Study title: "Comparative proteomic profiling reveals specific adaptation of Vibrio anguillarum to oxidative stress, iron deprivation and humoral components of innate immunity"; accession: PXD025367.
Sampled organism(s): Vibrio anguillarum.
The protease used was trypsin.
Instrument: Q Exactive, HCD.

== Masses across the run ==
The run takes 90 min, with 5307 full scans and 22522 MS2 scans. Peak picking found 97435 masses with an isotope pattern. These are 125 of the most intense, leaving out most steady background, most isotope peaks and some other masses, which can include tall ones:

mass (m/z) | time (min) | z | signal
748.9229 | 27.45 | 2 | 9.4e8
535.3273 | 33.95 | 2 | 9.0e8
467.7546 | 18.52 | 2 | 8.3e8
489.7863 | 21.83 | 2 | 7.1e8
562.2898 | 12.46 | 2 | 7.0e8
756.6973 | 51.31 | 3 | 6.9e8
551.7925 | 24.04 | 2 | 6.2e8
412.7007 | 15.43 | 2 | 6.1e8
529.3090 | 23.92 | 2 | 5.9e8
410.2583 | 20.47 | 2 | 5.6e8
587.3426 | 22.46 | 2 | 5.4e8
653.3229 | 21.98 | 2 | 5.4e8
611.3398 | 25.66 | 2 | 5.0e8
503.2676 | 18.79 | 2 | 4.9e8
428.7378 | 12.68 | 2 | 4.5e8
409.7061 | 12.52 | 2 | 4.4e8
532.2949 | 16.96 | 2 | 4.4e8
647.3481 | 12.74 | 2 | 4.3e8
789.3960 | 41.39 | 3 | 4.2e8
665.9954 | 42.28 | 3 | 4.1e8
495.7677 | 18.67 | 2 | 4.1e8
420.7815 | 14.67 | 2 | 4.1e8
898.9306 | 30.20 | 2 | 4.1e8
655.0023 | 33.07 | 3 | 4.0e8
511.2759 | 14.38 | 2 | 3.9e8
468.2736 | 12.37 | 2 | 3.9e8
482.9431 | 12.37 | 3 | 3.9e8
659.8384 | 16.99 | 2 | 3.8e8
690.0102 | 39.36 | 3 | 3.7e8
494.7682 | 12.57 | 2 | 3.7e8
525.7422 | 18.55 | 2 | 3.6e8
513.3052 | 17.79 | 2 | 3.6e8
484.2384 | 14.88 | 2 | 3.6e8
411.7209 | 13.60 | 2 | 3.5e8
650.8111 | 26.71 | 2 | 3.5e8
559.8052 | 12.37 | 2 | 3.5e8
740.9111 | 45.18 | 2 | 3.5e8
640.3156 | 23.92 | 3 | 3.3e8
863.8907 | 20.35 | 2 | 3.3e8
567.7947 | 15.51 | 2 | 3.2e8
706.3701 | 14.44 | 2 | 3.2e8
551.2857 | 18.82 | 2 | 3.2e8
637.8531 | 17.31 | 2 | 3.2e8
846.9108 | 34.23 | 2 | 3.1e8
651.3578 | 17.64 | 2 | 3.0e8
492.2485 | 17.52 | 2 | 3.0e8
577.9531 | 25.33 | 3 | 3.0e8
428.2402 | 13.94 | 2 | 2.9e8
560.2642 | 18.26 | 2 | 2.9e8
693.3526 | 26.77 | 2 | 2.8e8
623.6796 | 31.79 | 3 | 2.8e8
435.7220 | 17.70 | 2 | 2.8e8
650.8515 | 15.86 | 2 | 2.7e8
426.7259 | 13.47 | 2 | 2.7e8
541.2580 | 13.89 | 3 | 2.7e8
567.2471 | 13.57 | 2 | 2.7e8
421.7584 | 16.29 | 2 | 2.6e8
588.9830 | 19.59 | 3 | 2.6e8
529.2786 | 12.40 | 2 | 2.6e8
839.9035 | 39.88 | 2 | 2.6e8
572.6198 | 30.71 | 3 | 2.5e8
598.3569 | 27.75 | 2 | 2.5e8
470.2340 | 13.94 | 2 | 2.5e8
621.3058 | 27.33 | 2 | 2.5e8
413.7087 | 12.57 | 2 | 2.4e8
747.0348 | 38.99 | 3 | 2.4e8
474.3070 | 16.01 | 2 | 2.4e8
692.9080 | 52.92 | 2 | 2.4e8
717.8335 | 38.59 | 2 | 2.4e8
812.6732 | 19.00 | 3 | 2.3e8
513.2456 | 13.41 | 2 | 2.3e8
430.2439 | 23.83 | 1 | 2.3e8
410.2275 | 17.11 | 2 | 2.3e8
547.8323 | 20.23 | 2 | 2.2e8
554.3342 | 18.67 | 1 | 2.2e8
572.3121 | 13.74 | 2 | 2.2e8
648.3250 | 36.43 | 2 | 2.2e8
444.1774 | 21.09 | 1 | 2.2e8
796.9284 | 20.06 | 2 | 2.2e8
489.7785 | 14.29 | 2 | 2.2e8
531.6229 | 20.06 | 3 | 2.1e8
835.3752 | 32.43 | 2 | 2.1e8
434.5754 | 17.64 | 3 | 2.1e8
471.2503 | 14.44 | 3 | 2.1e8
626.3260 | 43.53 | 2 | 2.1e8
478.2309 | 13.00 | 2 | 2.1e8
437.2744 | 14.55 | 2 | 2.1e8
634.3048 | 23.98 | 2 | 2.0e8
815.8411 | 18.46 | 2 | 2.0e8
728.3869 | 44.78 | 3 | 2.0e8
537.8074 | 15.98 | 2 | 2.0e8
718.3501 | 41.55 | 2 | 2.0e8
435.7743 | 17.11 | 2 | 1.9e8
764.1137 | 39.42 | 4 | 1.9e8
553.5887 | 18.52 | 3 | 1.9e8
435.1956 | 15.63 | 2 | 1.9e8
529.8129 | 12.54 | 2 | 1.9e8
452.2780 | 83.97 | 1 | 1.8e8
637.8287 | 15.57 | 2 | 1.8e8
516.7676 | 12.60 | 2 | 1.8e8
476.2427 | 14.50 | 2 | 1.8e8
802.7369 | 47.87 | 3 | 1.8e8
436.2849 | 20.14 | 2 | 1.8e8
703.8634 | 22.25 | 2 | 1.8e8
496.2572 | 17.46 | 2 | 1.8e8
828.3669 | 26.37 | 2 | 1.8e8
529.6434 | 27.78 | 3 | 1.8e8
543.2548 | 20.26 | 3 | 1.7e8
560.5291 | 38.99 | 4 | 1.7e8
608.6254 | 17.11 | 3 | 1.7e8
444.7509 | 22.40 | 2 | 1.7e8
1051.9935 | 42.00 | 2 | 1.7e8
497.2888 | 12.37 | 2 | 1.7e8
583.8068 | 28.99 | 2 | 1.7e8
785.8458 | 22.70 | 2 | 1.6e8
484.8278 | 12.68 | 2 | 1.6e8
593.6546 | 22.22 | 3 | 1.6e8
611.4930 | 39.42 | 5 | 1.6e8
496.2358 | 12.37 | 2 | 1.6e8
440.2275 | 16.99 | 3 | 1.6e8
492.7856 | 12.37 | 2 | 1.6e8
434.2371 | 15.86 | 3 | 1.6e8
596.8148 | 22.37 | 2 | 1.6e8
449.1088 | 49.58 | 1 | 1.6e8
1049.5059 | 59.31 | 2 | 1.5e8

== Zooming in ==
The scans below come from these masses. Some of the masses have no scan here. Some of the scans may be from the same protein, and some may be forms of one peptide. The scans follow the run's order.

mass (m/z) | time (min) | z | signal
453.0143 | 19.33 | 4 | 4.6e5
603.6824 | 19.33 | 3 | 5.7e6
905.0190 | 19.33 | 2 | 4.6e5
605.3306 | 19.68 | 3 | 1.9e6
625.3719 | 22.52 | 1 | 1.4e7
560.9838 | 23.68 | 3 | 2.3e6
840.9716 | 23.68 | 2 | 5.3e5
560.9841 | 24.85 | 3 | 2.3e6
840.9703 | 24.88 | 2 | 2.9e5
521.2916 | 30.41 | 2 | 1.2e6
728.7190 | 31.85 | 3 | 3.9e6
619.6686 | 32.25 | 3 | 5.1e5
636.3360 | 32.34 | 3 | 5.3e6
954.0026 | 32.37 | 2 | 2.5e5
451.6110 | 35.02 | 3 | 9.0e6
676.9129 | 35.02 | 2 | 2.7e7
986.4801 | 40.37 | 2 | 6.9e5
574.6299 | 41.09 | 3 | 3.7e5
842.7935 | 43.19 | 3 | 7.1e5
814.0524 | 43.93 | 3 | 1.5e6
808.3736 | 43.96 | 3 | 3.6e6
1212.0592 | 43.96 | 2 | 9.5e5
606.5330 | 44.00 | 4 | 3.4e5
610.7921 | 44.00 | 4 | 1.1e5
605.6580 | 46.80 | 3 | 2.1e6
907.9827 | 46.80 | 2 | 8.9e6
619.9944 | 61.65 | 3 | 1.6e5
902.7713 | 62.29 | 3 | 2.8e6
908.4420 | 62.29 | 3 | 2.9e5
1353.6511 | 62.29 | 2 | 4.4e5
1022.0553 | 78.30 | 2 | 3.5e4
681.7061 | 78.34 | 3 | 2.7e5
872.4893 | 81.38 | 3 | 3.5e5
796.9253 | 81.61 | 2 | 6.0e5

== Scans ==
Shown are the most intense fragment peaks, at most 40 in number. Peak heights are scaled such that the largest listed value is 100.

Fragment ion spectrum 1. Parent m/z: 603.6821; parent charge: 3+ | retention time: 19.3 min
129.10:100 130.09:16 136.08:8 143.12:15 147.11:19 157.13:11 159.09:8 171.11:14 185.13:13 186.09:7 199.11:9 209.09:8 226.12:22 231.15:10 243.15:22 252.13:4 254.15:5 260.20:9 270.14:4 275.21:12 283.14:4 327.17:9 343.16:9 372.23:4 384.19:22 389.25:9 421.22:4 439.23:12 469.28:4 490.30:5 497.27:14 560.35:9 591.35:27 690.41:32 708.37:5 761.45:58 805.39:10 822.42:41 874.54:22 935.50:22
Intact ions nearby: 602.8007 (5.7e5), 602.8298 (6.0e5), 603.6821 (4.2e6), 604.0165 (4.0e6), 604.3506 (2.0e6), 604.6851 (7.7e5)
Sequence: KYFPTANIIAVTTNKK
Posterior probability: 0.99
Source protein: Pyruvate kinase (pykF, A0A289G957)
Fragment ions:
* 129.10 = y1-H2O
* 130.09 = y1-NH3
* 136.08 = imm. Y
* 143.12 = internal AV-CO
* 147.11 = y1
* 157.13 = internal IA-CO
* 171.11 = internal AV
* 185.13 = internal IA
* 186.09 = internal AN
* 199.11 = internal PT
* 243.15 = internal NK
* 252.13 = internal PTA-H2O
* 270.14 = internal PTA
* 275.21 = y2
* 372.23 = y3-NH3
* 384.19 = internal PTAN
* 389.25 = y3
* 421.22 = b3-H2O
* 439.23 = b3
* 490.30 = y4
* 497.27 = internal PTANI
* 591.35 = y5
* 690.41 = y6
* 708.37 = b6
* 761.45 = y7
* 805.39 = b7-NH3
* 822.42 = b7
* 874.54 = y8
* 935.50 = b8

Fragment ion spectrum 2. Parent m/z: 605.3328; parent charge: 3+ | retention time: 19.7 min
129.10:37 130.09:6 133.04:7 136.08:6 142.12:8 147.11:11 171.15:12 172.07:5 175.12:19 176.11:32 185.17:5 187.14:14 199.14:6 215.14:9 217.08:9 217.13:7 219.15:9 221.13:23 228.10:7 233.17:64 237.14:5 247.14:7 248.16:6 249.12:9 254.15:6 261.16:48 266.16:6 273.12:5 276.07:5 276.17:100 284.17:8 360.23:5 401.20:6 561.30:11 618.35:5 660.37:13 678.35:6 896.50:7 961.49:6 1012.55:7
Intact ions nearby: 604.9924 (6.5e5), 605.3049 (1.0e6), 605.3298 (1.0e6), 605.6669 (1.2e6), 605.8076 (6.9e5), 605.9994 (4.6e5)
Sequence: LFVVTDKDHVVAVDTR
Posterior probability: 0.99
Source protein: Outer membrane protein assembly factor BamB (bamB, A0ABD4QY03)
Fragment ions:
* 171.15 = internal VV-CO
* 175.12 = y1
* 199.14 = internal VV
* 217.08 = internal TD
* 219.15 = internal FV-CO
* 233.17 = a2
* 237.14 = internal HV
* 247.14 = internal FV
* 261.16 = b2
* 276.17 = y2
* 360.23 = b3
* 561.30 = y5
* 618.35 = b11-H2O++
* 660.37 = y6
* 678.35 = y12++
* 896.50 = y8

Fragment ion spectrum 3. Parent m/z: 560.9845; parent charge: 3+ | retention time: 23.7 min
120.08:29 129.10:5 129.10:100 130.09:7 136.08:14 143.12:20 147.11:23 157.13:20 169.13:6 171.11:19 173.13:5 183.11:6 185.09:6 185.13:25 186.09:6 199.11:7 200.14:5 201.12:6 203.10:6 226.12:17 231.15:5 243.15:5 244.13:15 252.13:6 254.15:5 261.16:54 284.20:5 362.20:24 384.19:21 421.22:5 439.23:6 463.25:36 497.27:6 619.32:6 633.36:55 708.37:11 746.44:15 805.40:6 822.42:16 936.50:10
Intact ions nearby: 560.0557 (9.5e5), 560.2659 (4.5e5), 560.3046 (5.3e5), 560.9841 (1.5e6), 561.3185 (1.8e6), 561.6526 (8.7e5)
Against scan 1, the neutral mass is about 128.09 Da lighter. The peaks in common include scan 1's b3, b6, b7 and y1. Shifted by that mass: that scan's y3 to 261.16 (y2 here), y4 to 362.20 (y3 here), y5 to 463.25 (y4 here), y7 to 633.36 (y6 here), y8 to 746.44 (y7 here).
Sequence: KYFPTANIIAVTTNK
Posterior probability: 0.99
Source protein: Pyruvate kinase (pykF, A0A289G957)
Fragment ions:
* 120.08 = imm. F
* 129.10 = y1-H2O
* 130.09 = y1-NH3
* 136.08 = imm. Y
* 143.12 = internal AV-CO
* 147.11 = y1
* 157.13 = internal IA-CO
* 171.11 = internal AV
* 173.13 = internal VT-CO
* 183.11 = internal VT-H2O
* 185.09 = internal TT-H2O
* 185.13 = internal IA
* 186.09 = internal AN
* 199.11 = internal PT
* 201.12 = internal VT
* 203.10 = internal TT
* 243.15 = y2-H2O
* 244.13 = y2-NH3
* 261.16 = y2
* 284.20 = internal IAV
* 362.20 = y3
* 384.19 = internal PTAN
* 421.22 = b3-H2O
* 439.23 = b3
* 463.25 = y4
* 497.27 = internal PTANI
* 619.32 = b5-H2O
* 633.36 = y6
* 708.37 = b6
* 746.44 = y7
* 805.40 = b7-NH3
* 822.42 = b7

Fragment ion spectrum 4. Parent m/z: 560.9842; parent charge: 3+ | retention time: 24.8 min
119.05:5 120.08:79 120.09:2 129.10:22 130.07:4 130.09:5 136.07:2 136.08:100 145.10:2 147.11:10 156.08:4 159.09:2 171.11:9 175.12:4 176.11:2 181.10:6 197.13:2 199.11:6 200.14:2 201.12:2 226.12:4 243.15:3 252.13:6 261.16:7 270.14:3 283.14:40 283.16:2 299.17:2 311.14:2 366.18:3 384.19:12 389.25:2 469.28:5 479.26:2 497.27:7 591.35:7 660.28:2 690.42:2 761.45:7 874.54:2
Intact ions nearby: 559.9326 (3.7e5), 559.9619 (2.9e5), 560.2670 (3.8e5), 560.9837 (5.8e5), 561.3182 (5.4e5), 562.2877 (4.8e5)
Relative to scan 1, the neutral mass is about 128.09 Da lighter. The peaks in common include scan 1's y1, y3, y5, y6, y7 and y8. Moved by the same mass: scan 1's b3 to 311.14 (b2 here).
Sequence: YFPTANIIAVTTNKK
Posterior probability: 0.98
Source protein: Pyruvate kinase (pykF, A0A289G957)
Fragment ions:
* 120.08 = imm. F
* 129.10 = y1-H2O
* 130.09 = y1-NH3
* 136.08 = imm. Y
* 147.11 = y1
* 171.11 = internal AV
* 181.10 = internal PT-H2O
* 199.11 = internal PT
* 201.12 = internal VT
* 243.15 = internal NK
* 252.13 = internal PTA-H2O
* 270.14 = internal PTA
* 283.14 = a2
* 299.17 = internal ANI
* 311.14 = b2
* 384.19 = internal PTAN
* 389.25 = y3
* 497.27 = internal PTANI
* 591.35 = y5
* 690.42 = y6
* 761.45 = y7
* 874.54 = y8

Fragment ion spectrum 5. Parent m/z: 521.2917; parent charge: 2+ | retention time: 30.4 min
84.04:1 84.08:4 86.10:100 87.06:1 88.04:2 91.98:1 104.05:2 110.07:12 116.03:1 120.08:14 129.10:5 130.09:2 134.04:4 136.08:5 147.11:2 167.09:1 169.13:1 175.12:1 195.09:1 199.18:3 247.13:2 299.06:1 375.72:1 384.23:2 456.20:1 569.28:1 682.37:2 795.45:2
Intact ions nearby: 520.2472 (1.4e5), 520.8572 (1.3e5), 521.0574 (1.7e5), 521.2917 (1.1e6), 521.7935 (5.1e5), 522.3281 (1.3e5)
Sequence: LIGHFNIID
Posterior probability: 0.90
Source protein: Uncharacterized protein (DYL72_00455, A0A1V9JZD9)
Fragment ions:
* 86.10 = imm. L/I
* 87.06 = imm. N
* 88.04 = imm. D
* 110.07 = imm. H
* 116.03 = y1-H2O
* 120.08 = imm. F
* 134.04 = y1
* 167.09 = internal GH-CO
* 195.09 = internal GH
* 199.18 = a2
* 247.13 = y2
* 456.20 = internal GHFN
* 682.37 = b6
* 795.45 = b7

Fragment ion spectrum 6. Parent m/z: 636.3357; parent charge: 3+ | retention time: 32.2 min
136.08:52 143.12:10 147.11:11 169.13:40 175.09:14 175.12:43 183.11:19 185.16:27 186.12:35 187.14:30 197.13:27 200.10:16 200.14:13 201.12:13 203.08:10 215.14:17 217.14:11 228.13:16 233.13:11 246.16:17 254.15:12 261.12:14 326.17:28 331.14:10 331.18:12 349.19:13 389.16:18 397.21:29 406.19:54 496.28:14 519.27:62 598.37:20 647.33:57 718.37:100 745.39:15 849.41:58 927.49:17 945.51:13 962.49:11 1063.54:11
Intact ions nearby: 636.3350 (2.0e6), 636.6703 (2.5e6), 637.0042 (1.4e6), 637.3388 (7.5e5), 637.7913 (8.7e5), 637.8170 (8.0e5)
Sequence: GKYPVEAVTIMAQIC[Carbamidomethyl]AR
Posterior probability: 0.99
Source protein: Pyruvate kinase (pykF, A0A289G957)
Fragment ions:
* 136.08 = imm. Y
* 169.13 = internal PV-CO
* 175.09 = internal MA-CO
* 175.12 = y1
* 183.11 = internal VT-H2O
* 186.12 = b2
* 187.14 = internal TI-CO
* 197.13 = internal PV
* 200.10 = internal AQ
* 201.12 = internal VT
* 203.08 = internal MA
* 215.14 = internal TI
* 233.13 = internal YP-CO
* 246.16 = y2
* 261.12 = internal YP
* 326.17 = internal PVE
* 331.14 = internal MAQ
* 331.18 = b3-H2O
* 349.19 = b3
* 389.16 = y3-NH3
* 397.21 = internal PVEA
* 406.19 = y3
* 496.28 = internal PVEAV
* 519.27 = y4
* 647.33 = y5
* 718.37 = y6
* 745.39 = b7
* 849.41 = y7
* 927.49 = b9-H2O
* 945.51 = b9
* 962.49 = y8
* 1063.54 = y9

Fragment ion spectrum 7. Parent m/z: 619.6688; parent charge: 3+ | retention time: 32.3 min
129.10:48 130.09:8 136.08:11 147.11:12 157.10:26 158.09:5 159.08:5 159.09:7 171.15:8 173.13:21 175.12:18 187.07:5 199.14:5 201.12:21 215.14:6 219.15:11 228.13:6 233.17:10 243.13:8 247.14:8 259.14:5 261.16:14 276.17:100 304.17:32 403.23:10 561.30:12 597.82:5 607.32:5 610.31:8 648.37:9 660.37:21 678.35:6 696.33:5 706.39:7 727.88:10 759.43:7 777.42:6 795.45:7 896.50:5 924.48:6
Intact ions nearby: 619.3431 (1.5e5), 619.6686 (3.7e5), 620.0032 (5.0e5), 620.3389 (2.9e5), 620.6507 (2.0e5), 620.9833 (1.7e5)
Compared with scan 2, the neutral mass is about 43.01 Da heavier. The peaks in common include scan 2's y1, y2, y5, y6, y8 and y12++. Moved by the same mass: that scan's b2 to 304.17, b3 to 403.23.
Sequence: [Carbamyl]-LFVVTDKDHVVAVDTR
Posterior probability: 0.90
Source protein: Outer membrane protein assembly factor BamB (bamB, A0ABD4QY03)
Fragment ions:
* 129.10 = a1
* 157.10 = b1
* 158.09 = y1-NH3
* 171.15 = internal VV-CO
* 173.13 = internal VT-CO
* 175.12 = y1
* 199.14 = internal VV
* 201.12 = internal VT
* 219.15 = internal FV-CO
* 247.14 = internal FV
* 259.14 = y2-NH3
* 276.17 = y2
* 304.17 = b2
* 403.23 = b3
* 561.30 = y5
* 660.37 = y6
* 678.35 = y12++
* 727.88 = y13++
* 759.43 = y7
* 777.42 = y14++
* 896.50 = y8

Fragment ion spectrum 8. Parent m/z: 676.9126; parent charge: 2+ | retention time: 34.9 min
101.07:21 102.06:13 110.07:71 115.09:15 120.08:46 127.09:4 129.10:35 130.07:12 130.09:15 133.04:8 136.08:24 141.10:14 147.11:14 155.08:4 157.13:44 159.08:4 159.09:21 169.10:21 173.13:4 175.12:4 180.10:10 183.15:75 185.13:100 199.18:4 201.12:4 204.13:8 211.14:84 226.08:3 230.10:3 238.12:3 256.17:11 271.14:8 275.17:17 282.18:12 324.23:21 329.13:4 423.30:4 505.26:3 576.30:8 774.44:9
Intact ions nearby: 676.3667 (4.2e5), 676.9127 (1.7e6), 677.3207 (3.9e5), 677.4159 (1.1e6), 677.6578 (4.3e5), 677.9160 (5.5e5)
Sequence: LAAPLIVVATEAGK
Posterior probability: 0.99
Source protein: Pyruvate kinase (pykF, A0A289G957)
Fragment ions:
* 102.06 = imm. E
* 129.10 = y1-H2O
* 130.09 = y1-NH3
* 147.11 = y1
* 157.13 = a2
* 185.13 = b2
* 204.13 = y2
* 256.17 = b3
* 275.17 = y3
* 282.18 = internal APL
* 324.23 = internal PLI
* 423.30 = internal PLIV
* 505.26 = y5
* 576.30 = y6
* 774.44 = y8

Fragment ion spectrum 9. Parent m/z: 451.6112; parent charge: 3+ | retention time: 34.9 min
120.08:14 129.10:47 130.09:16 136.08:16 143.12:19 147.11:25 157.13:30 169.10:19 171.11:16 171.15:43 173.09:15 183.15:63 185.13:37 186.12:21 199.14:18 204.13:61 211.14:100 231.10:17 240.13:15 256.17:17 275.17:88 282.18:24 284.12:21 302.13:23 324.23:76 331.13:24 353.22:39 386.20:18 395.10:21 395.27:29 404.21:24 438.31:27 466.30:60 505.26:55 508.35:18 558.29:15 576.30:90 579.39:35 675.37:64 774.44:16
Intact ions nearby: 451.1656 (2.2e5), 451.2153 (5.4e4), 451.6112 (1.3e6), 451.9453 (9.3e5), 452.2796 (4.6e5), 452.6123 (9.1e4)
Same neutral mass as scan 8, at another charge and at about the same time. Shared peaks include that scan's b2, b3, y1, y2, y3, y5, y6 and y8.
Sequence: LAAPLIVVATEAGK
Posterior probability: 0.99
Source protein: Pyruvate kinase (pykF, A0A289G957)
Fragment ions:
* 129.10 = y1-H2O
* 130.09 = y1-NH3
* 143.12 = internal VA-CO
* 147.11 = y1
* 157.13 = a2
* 169.10 = internal AP
* 171.11 = internal VA
* 171.15 = internal VV-CO
* 173.09 = internal AT
* 183.15 = internal PL-CO
* 185.13 = b2
* 186.12 = y2-H2O
* 199.14 = internal VV
* 204.13 = y2
* 211.14 = internal PL
* 231.10 = internal TE
* 240.13 = internal AAP
* 256.17 = b3
* 275.17 = y3
* 282.18 = internal APL
* 284.12 = internal ATE-H2O
* 302.13 = internal ATE
* 324.23 = internal PLI
* 353.22 = b4
* 386.20 = y4-H2O
* 395.27 = internal APLI
* 404.21 = y4
* 438.31 = a5
* 466.30 = b5
* 505.26 = y5
* 558.29 = y6-H2O
* 576.30 = y6
* 579.39 = b6
* 675.37 = y7
* 774.44 = y8

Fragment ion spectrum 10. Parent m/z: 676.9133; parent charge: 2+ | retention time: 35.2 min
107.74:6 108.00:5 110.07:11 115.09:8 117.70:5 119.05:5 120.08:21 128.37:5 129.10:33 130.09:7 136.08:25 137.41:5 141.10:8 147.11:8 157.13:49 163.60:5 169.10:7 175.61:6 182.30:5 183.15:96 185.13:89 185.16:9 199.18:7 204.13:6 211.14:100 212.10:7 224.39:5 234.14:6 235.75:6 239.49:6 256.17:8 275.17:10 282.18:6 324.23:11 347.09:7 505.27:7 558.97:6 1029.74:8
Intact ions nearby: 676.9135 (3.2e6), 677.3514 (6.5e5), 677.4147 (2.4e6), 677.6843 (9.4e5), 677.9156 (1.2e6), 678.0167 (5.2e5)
The same neutral mass as scan 9, at another charge and at about the same time. Shared peaks include scan 9's b2, b3, y1, y2, y3 and y5.
Sequence: LAAPLIVVATEAGK
Posterior probability: 0.90
Source protein: Pyruvate kinase (pykF, A0A289G957)
Fragment ions:
* 129.10 = y1-H2O
* 130.09 = y1-NH3
* 147.11 = y1
* 157.13 = a2
* 185.13 = b2
* 204.13 = y2
* 256.17 = b3
* 275.17 = y3
* 282.18 = internal APL
* 324.23 = internal PLI
* 505.27 = y5

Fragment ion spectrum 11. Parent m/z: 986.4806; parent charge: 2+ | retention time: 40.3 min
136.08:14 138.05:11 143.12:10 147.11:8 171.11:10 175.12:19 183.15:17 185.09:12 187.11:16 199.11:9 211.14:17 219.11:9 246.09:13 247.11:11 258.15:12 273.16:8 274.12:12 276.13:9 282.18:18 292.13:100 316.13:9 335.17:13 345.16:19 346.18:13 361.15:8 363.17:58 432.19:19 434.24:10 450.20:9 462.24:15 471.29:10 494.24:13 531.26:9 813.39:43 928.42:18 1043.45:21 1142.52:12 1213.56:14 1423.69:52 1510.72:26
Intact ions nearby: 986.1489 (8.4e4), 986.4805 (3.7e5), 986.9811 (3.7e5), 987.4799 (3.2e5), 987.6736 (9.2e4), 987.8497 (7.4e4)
Sequence: SGFAVSPLAVDDGYVSMTR
Posterior probability: 0.99
Source protein: Outer membrane protein assembly factor BamB (bamB, A0ABD4QY03)
Fragment ions:
* 136.08 = imm. Y
* 143.12 = internal AV-CO
* 171.11 = internal AV
* 175.12 = y1
* 183.15 = internal PL-CO
* 185.09 = internal SP
* 187.11 = internal VS
* 211.14 = internal PL
* 219.11 = internal FA
* 258.15 = internal AVS
* 274.12 = b3-H2O
* 276.13 = internal GFA
* 282.18 = internal PLA
* 292.13 = b3
* 335.17 = a4
* 345.16 = b4-H2O
* 363.17 = b4
* 434.24 = a5
* 462.24 = b5
* 494.24 = y4
* 531.26 = b6-H2O
* 813.39 = y7
* 928.42 = y8
* 1043.45 = y9
* 1142.52 = y10
* 1213.56 = y11
* 1423.69 = y13
* 1510.72 = y14

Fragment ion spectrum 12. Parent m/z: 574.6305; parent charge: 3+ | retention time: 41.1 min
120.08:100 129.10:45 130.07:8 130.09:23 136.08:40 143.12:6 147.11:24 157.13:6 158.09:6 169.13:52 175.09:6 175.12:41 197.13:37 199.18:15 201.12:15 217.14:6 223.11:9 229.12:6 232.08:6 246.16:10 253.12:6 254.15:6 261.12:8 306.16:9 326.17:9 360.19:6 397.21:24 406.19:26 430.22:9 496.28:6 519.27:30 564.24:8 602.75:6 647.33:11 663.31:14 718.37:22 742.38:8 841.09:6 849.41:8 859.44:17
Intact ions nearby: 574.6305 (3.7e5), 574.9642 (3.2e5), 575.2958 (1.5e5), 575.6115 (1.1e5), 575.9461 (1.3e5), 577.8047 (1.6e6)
Compared with scan 6, this peptide measures about 185.12 Da lighter. Shared peaks include that scan's y1, y2, y3, y4, y5, y6 and y7.
Sequence: YPVEAVTIMAQIC[Carbamidomethyl]AR
Posterior probability: 0.99
Source protein: Pyruvate kinase (pykF, A0A289G957)
Fragment ions:
* 136.08 = imm. Y
* 158.09 = y1-NH3
* 175.12 = y1
* 246.16 = y2
* 261.12 = b2
* 326.17 = internal PVE
* 360.19 = b3
* 397.21 = internal PVEA
* 406.19 = y3
* 496.28 = internal PVEAV
* 519.27 = y4
* 647.33 = y5
* 718.37 = y6
* 742.38 = b7-H2O
* 849.41 = y7

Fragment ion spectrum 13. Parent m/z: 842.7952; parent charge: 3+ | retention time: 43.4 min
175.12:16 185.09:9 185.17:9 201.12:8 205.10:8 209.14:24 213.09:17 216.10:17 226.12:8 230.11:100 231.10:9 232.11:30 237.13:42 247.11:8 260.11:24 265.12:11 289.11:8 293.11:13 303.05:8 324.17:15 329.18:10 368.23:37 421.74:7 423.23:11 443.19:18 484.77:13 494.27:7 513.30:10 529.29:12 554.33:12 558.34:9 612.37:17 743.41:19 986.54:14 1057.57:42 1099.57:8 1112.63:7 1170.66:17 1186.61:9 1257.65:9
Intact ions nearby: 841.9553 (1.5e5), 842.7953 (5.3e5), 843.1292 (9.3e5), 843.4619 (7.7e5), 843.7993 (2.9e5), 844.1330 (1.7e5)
Sequence: KGDIVVMVSGALVASGTTNTASVHVL
Posterior probability: 0.90
Source protein: Pyruvate kinase (pykF, A0A289G957)
Fragment ions:
* 216.10 = internal SGA
* 324.17 = internal SVH
* 329.18 = internal SGAL
* 368.23 = y3
* 421.74 = b8++
* 423.23 = internal SVHV
* 484.77 = b10-H2O++
* 513.30 = b5
* 529.29 = b11++
* 554.33 = y5
* 612.37 = b6
* 743.41 = b7
* 986.54 = b10
* 1057.57 = b11
* 1099.57 = y11
* 1170.66 = b12
* 1186.61 = y12
* 1257.65 = y13

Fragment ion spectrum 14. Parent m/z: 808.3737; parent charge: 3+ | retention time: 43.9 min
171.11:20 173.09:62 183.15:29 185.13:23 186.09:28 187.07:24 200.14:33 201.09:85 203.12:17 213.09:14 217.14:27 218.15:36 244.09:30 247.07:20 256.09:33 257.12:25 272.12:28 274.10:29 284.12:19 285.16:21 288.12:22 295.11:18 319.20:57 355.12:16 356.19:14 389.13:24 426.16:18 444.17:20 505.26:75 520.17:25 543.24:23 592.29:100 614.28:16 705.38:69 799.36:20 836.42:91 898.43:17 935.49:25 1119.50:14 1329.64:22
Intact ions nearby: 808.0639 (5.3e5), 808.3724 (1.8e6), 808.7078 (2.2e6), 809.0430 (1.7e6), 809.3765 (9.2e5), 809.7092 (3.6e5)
Sequence: AEAGDVANAVMDGTDAVMLSGETAK
Posterior probability: 0.99
Source protein: Pyruvate kinase (pykF, A0A289G957)
Fragment ions:
* 171.11 = internal VA
* 173.09 = a2
* 186.09 = internal AN
* 187.07 = internal DA
* 200.14 = y2-H2O
* 201.09 = b2
* 218.15 = y2
* 244.09 = internal AGD
* 247.07 = internal MD
* 256.09 = internal DGT-H2O
* 257.12 = internal ANA
* 272.12 = b3
* 274.10 = internal DGT
* 285.16 = internal VAN
* 288.12 = internal TDA
* 319.20 = y3
* 356.19 = internal VANA
* 389.13 = internal DGTD
* 426.16 = b5-H2O
* 444.17 = b5
* 505.26 = y5
* 543.24 = b6
* 592.29 = y6
* 614.28 = b7
* 705.38 = y7
* 799.36 = b9
* 836.42 = y8
* 898.43 = b10
* 935.49 = y9

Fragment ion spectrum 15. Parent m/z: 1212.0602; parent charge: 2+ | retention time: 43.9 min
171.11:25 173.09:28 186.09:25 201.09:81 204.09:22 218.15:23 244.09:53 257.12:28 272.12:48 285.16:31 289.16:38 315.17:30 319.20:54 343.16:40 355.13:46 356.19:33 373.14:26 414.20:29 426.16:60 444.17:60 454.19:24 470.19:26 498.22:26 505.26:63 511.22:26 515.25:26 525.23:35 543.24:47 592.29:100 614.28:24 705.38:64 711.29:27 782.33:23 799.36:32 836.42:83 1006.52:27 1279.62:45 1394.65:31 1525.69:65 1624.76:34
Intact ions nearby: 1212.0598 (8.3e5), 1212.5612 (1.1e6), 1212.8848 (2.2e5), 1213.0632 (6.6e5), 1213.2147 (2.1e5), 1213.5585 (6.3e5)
Same neutral mass as scan 14, in a different charge state and at about the same time. Shared peaks include scan 14's b7, b9, y2, y3, y5, y6, y7 and y8.
Sequence: AEAGDVANAVMDGTDAVMLSGETAK
Posterior probability: 0.99
Source protein: Pyruvate kinase (pykF, A0A289G957)
Fragment ions:
* 171.11 = internal VA
* 173.09 = a2
* 186.09 = internal AN
* 201.09 = b2
* 218.15 = y2
* 244.09 = internal AGD
* 257.12 = internal ANA
* 272.12 = b3
* 285.16 = internal VAN
* 319.20 = y3
* 343.16 = internal AGDV
* 356.19 = internal VANA
* 373.14 = internal EAGD
* 426.16 = b5-H2O
* 444.17 = b5
* 505.26 = y5
* 515.25 = a6
* 525.23 = b6-H2O
* 543.24 = b6
* 592.29 = y6
* 614.28 = b7
* 705.38 = y7
* 711.29 = b8-NH3
* 782.33 = b9-NH3
* 799.36 = b9
* 836.42 = y8
* 1006.52 = y10
* 1279.62 = y13
* 1394.65 = y14
* 1525.69 = y15
* 1624.76 = y16

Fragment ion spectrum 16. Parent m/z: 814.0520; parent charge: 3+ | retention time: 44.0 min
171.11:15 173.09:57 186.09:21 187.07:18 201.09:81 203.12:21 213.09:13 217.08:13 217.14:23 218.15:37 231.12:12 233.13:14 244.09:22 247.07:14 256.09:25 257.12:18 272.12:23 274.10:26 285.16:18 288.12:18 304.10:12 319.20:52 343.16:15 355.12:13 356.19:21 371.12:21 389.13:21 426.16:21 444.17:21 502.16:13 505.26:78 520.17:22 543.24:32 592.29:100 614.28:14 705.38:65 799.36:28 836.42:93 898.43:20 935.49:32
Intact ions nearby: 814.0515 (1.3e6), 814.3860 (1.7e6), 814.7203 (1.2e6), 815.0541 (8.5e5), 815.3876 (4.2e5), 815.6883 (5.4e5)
Sequence: AEAGDVANAVM[Oxidation]DGTDAVMLSGETAK via the M+1 peak
Posterior probability: 0.90
Source protein: Pyruvate kinase (pykF, A0A289G957)
Fragment ions:
* 171.11 = internal VA
* 173.09 = a2
* 186.09 = internal AN
* 187.07 = internal DA
* 201.09 = b2
* 203.12 = internal VM-CO
* 217.08 = internal TD
* 218.15 = y2
* 231.12 = internal VM
* 244.09 = internal AGD
* 256.09 = internal DGT-H2O
* 257.12 = internal ANA
* 272.12 = b3
* 274.10 = internal DGT
* 285.16 = internal VAN
* 288.12 = internal TDA
* 319.20 = y3
* 343.16 = internal AGDV
* 356.19 = internal VANA
* 389.13 = internal DGTD
* 426.16 = b5-H2O
* 444.17 = b5
* 505.26 = y5
* 543.24 = b6
* 592.29 = y6
* 614.28 = b7
* 705.38 = y7
* 799.36 = b9
* 836.42 = y8
* 898.43 = b10
* 935.49 = y9

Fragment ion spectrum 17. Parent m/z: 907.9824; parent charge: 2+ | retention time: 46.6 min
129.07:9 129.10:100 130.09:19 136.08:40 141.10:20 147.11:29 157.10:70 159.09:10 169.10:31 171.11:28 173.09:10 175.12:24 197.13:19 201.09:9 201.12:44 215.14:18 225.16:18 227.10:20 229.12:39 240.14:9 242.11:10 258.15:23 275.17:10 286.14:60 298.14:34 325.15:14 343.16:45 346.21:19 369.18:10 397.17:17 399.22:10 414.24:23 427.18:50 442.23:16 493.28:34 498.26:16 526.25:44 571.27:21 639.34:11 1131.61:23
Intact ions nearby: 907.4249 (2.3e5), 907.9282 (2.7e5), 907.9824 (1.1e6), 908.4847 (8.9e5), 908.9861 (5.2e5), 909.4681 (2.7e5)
Sequence: GDLGVEIPAEEVIFAQK
Posterior probability: 0.99
Source protein: Pyruvate kinase (pykF, A0A289G957)
Fragment ions:
* 129.10 = y1-H2O
* 130.09 = y1-NH3
* 147.11 = y1
* 258.15 = a3
* 275.17 = y2
* 286.14 = b3
* 298.14 = internal PAE
* 325.15 = b4-H2O
* 343.16 = b4
* 346.21 = y3
* 399.22 = internal LGVE
* 414.24 = a5
* 427.18 = internal PAEE
* 442.23 = b5
* 493.28 = y4
* 526.25 = internal PAEEV
* 571.27 = b6
* 639.34 = internal PAEEVI
* 1131.61 = y10

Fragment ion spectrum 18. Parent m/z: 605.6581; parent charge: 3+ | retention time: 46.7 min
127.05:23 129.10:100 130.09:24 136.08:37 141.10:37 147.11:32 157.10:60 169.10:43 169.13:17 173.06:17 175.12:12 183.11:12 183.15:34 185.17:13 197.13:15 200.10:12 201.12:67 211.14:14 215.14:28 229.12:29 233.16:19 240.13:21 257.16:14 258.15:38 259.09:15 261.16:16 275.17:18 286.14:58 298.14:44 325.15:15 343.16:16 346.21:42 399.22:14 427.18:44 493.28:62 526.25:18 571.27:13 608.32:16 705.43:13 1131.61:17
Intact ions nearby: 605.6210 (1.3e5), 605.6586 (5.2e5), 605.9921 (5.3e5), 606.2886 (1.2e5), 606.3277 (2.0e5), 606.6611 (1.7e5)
The same neutral mass as scan 17, at another charge and at about the same time. The peaks in common include that scan's b3, b4, b6, y1, y2, y3, y4 and y10.
Sequence: GDLGVEIPAEEVIFAQK
Posterior probability: 0.99
Source protein: Pyruvate kinase (pykF, A0A289G957)
Fragment ions:
* 129.10 = y1-H2O
* 130.09 = y1-NH3
* 147.11 = y1
* 173.06 = b2
* 257.16 = y2-H2O
* 258.15 = a3
* 275.17 = y2
* 286.14 = b3
* 298.14 = internal PAE
* 325.15 = b4-H2O
* 343.16 = b4
* 346.21 = y3
* 399.22 = internal LGVE
* 427.18 = internal PAEE
* 493.28 = y4
* 526.25 = internal PAEEV
* 571.27 = b6
* 705.43 = y6
* 1131.61 = y10

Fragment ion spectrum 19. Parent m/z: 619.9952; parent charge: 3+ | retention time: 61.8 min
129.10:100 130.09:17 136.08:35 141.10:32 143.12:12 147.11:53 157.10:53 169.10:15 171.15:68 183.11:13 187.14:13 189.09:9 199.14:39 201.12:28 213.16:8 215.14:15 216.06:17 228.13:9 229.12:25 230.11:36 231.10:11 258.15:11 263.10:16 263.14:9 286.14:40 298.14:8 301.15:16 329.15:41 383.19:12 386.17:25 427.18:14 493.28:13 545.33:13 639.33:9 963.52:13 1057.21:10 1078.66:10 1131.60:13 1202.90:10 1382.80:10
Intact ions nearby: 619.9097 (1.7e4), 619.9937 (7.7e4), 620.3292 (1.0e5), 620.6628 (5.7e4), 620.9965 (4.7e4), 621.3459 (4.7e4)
Sequence: [Carbamyl]-GDLGVEIPAEEVIFAQK
Posterior probability: 0.40
Next best: other (prob. 0.60)
Source protein: Pyruvate kinase (pykF, A0A289G957), if the peptide is right
Fragment ions:
* 129.10 = y1-H2O
* 130.09 = y1-NH3
* 147.11 = y1
* 216.06 = b2
* 258.15 = y2-NH3
* 286.14 = internal DLG
* 298.14 = internal PAE
* 301.15 = a3
* 329.15 = b3
* 386.17 = b4
* 427.18 = internal PAEE
* 493.28 = y4
* 639.33 = internal PAEEVI
* 963.52 = y8
* 1131.60 = y10

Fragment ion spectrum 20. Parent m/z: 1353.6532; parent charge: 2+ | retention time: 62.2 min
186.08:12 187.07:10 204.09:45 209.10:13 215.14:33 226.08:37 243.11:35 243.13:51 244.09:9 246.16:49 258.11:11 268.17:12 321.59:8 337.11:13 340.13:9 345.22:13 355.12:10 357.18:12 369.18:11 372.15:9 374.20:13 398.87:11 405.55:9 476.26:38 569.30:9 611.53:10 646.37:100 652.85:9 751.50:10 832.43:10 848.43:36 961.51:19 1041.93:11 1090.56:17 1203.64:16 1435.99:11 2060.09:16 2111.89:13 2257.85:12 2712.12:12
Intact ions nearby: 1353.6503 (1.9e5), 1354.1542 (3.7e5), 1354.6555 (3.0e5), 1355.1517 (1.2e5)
Sequence: IENQEGVDNFDEILELSDGIMVAR
Posterior probability: 0.90
Source protein: Pyruvate kinase (pykF, A0A289G957)
Fragment ions:
* 187.07 = internal EG
* 215.14 = a2
* 226.08 = internal EN-H2O
* 243.11 = internal NQ
* 243.13 = b2
* 244.09 = internal EN
* 246.16 = y2
* 258.11 = internal QE
* 345.22 = y3
* 357.18 = b3
* 372.15 = internal ENQ
* 476.26 = y4
* 646.37 = y6
* 848.43 = y8
* 961.51 = y9
* 1090.56 = y10
* 1203.64 = y11

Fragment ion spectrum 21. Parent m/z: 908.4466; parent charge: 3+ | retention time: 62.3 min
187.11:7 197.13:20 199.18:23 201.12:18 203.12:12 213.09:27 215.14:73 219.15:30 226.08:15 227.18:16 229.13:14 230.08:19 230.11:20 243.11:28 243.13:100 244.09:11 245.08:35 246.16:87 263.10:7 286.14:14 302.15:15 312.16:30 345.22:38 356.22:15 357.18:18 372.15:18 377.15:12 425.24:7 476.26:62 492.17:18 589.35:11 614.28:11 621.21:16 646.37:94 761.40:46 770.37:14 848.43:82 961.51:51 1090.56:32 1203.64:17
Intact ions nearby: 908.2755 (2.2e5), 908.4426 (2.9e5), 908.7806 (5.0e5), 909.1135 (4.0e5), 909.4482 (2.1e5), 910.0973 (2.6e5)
Sequence: IENQEGVDNFDEILELSDGIM[Oxidation]VAR via the M+1 peak
Posterior probability: 0.30
Next best: other (prob. 0.70)
Source protein: Pyruvate kinase (pykF, A0A289G957), if the peptide is right
Fragment ions:
* 215.14 = a2
* 229.13 = y2-NH3
* 243.13 = b2
* 246.16 = y2
* 286.14 = internal EGV
* 345.22 = y3
* 356.22 = internal EIL
* 357.18 = b3
* 372.15 = internal ENQ
* 377.15 = internal DNF
* 492.17 = internal DNFD
* 614.28 = b5
* 770.37 = b7

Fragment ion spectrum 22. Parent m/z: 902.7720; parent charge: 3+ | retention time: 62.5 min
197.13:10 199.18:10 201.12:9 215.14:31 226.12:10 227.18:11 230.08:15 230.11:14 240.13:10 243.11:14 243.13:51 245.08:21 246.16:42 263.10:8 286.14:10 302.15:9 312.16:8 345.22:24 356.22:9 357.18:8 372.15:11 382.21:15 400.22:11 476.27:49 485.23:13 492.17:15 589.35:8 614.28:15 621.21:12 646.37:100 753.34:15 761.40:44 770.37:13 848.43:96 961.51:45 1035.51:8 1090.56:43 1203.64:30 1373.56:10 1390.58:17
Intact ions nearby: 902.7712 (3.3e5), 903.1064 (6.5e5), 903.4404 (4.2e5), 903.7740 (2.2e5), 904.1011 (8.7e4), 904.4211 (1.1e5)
Same neutral mass as scan 20, at another charge and at about the same time. Recurring here: that scan's y2, y3, y4, y6, y8, y9, y10 and y11.
Sequence: IENQEGVDNFDEILELSDGIMVAR
Posterior probability: 0.99
Source protein: Pyruvate kinase (pykF, A0A289G957)
Fragment ions:
* 199.18 = internal IL-CO
* 201.12 = internal LS
* 215.14 = a2
* 227.18 = internal IL
* 230.08 = internal DN
* 243.11 = internal NQ
* 243.13 = b2
* 245.08 = internal DE
* 246.16 = y2
* 263.10 = internal FD
* 286.14 = internal EGV
* 302.15 = internal GIM
* 345.22 = y3
* 356.22 = internal EIL
* 357.18 = b3
* 372.15 = internal ENQ
* 476.27 = y4
* 485.23 = b4
* 492.17 = internal DNFD
* 589.35 = y5
* 614.28 = b5
* 646.37 = y6
* 753.34 = b7-NH3
* 761.40 = y7
* 770.37 = b7
* 848.43 = y8
* 961.51 = y9
* 1090.56 = y10
* 1203.64 = y11
* 1373.56 = b12-NH3
* 1390.58 = b12

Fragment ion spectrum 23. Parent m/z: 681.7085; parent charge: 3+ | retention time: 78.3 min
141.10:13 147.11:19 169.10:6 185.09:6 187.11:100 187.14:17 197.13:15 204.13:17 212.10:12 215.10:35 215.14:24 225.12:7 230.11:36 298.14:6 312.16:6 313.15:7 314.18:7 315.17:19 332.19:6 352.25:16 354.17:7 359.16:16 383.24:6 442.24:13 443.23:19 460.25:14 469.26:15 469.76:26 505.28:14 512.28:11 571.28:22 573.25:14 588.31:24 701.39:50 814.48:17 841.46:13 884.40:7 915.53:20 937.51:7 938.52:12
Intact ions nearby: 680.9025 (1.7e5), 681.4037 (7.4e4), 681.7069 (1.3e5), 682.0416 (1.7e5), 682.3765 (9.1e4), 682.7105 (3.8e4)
Sequence: DVTQELESILTLLQQQGK
Posterior probability: 0.99
Source protein: KfrA N-terminal DNA-binding domain-containing protein (DYL72_12040, A0A1Q1J9F1)
Fragment ions:
* 147.11 = y1
* 187.11 = a2
* 187.14 = internal LT-CO
* 197.13 = internal LT-H2O
* 204.13 = y2
* 212.10 = internal TQ-H2O
* 215.10 = b2
* 215.14 = internal LT
* 230.11 = internal TQ
* 298.14 = b3-H2O
* 314.18 = y3-H2O
* 315.17 = y3-NH3
* 332.19 = y3
* 359.16 = internal TQE
* 442.24 = y4-H2O
* 443.23 = y4-NH3
* 460.25 = y4
* 571.28 = y5-NH3
* 573.25 = b5
* 588.31 = y5
* 701.39 = y6
* 814.48 = y7
* 884.40 = b8-H2O
* 915.53 = y8

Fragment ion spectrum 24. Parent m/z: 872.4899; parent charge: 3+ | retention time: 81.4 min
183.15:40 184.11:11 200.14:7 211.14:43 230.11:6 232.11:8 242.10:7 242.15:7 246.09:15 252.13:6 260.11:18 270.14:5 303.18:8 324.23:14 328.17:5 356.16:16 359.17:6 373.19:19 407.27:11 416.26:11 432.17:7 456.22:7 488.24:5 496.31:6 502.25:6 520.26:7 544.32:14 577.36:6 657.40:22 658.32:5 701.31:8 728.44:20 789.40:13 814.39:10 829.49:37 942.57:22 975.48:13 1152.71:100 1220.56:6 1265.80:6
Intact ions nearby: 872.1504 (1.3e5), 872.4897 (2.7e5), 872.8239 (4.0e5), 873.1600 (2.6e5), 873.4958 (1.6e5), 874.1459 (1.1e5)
Sequence: unidentified

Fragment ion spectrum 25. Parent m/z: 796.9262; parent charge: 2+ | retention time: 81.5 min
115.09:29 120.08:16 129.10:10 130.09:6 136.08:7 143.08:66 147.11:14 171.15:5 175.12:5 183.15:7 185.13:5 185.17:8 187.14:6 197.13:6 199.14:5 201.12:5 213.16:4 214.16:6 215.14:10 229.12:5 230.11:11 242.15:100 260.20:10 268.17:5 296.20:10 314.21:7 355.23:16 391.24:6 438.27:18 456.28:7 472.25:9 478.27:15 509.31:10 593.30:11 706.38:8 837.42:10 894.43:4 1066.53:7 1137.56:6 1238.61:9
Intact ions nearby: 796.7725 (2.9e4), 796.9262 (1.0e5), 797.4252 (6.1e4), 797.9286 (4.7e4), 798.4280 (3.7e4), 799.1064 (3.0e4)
Sequence: [Carbamyl]-VVITATQMLDSMIK
Posterior probability: 0.85
Next best: other (prob. 0.15)
Source protein: Pyruvate kinase (pykF, A0A289G957)
Fragment ions:
* 115.09 = a1
* 129.10 = y1-H2O
* 130.09 = y1-NH3
* 143.08 = b1
* 147.11 = y1
* 185.17 = internal VI-CO
* 187.14 = internal IT-CO
* 197.13 = internal IT-H2O
* 201.12 = internal LD-CO
* 213.16 = internal VI
* 214.16 = a2
* 215.14 = internal IT
* 229.12 = internal LD
* 230.11 = internal TQ
* 242.15 = b2
* 260.20 = y2
* 296.20 = internal VIT-H2O
* 314.21 = internal VIT
* 355.23 = b3
* 391.24 = y3
* 438.27 = b4-H2O
* 456.28 = b4
* 478.27 = y4
* 509.31 = b5-H2O
* 593.30 = y5
* 706.38 = y6
* 837.42 = y7
* 1066.53 = y9
* 1137.56 = y10
* 1238.61 = y11

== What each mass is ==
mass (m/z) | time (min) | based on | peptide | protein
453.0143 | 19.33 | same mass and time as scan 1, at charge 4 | KYFPTANIIAVTTNKK | pykF
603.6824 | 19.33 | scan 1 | KYFPTANIIAVTTNKK | pykF
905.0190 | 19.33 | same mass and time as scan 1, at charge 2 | KYFPTANIIAVTTNKK | pykF
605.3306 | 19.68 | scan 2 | LFVVTDKDHVVAVDTR | bamB
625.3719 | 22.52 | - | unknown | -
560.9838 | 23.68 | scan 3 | KYFPTANIIAVTTNK | pykF
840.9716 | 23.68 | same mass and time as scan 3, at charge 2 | KYFPTANIIAVTTNK | pykF
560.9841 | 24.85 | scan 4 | YFPTANIIAVTTNKK | pykF
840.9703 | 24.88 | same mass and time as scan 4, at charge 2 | YFPTANIIAVTTNKK | pykF
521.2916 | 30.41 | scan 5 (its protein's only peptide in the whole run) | LIGHFNIID | Uncharacterized protein (A0A1V9JZD9) (rests on one peptide)
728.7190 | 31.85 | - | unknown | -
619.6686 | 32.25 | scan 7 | [Carbamyl]-LFVVTDKDHVVAVDTR | bamB
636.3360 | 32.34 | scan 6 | GKYPVEAVTIMAQIC[Carbamidomethyl]AR | pykF
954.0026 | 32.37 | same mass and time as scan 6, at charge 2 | GKYPVEAVTIMAQIC[Carbamidomethyl]AR | pykF
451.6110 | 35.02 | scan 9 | LAAPLIVVATEAGK | pykF
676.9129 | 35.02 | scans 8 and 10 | LAAPLIVVATEAGK | pykF
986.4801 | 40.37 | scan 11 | SGFAVSPLAVDDGYVSMTR | bamB
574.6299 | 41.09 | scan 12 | YPVEAVTIMAQIC[Carbamidomethyl]AR | pykF
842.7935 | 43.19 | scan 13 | KGDIVVMVSGALVASGTTNTASVHVL | pykF
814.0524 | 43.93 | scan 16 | AEAGDVANAVM[Oxidation]DGTDAVMLSGETAK via the M+1 peak | pykF
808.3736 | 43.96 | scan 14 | AEAGDVANAVMDGTDAVMLSGETAK | pykF
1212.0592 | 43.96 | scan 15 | AEAGDVANAVMDGTDAVMLSGETAK | pykF
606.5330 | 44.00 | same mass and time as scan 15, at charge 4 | AEAGDVANAVMDGTDAVMLSGETAK | pykF
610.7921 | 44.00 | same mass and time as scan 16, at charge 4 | AEAGDVANAVM[Oxidation]DGTDAVMLSGETAK via the M+1 peak | pykF
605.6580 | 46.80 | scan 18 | GDLGVEIPAEEVIFAQK | pykF
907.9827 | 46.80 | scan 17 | GDLGVEIPAEEVIFAQK | pykF
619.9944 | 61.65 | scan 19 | [Carbamyl]-GDLGVEIPAEEVIFAQK (only a guess) | pykF, if the peptide is right
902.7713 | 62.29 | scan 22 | IENQEGVDNFDEILELSDGIMVAR | pykF
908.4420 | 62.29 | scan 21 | IENQEGVDNFDEILELSDGIM[Oxidation]VAR via the M+1 peak (only a guess) | pykF, if the peptide is right
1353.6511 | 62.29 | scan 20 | IENQEGVDNFDEILELSDGIMVAR | pykF
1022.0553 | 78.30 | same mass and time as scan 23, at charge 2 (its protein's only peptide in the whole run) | DVTQELESILTLLQQQGK | KfrA N-terminal DNA-binding domain-containing protein (A0A1Q1J9F1) (rests on one peptide)
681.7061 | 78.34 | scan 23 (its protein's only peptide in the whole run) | DVTQELESILTLLQQQGK | KfrA N-terminal DNA-binding domain-containing protein (A0A1Q1J9F1) (rests on one peptide)
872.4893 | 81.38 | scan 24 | unknown | -
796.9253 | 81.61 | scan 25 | [Carbamyl]-VVITATQMLDSMIK | pykF

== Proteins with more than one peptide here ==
- Scans 1, 3, 4, 6, 8, 9, 10, 12, 13, 14, 15, 16, 17, 18, 20, 22 and 25: 11 peptides of Pyruvate kinase (pykF, A0A289G957). These scans cover residues 221-261, 273-286, 293-334, 369-382, 389-404 and 445-470 of its 470 residues. Scans 19 and 21 may belong here too.
- Scans 2, 7 and 11: 2 peptides of Outer membrane protein assembly factor BamB (bamB, A0ABD4QY03). These scans cover residues 288-303 and 357-375 of its 386 residues.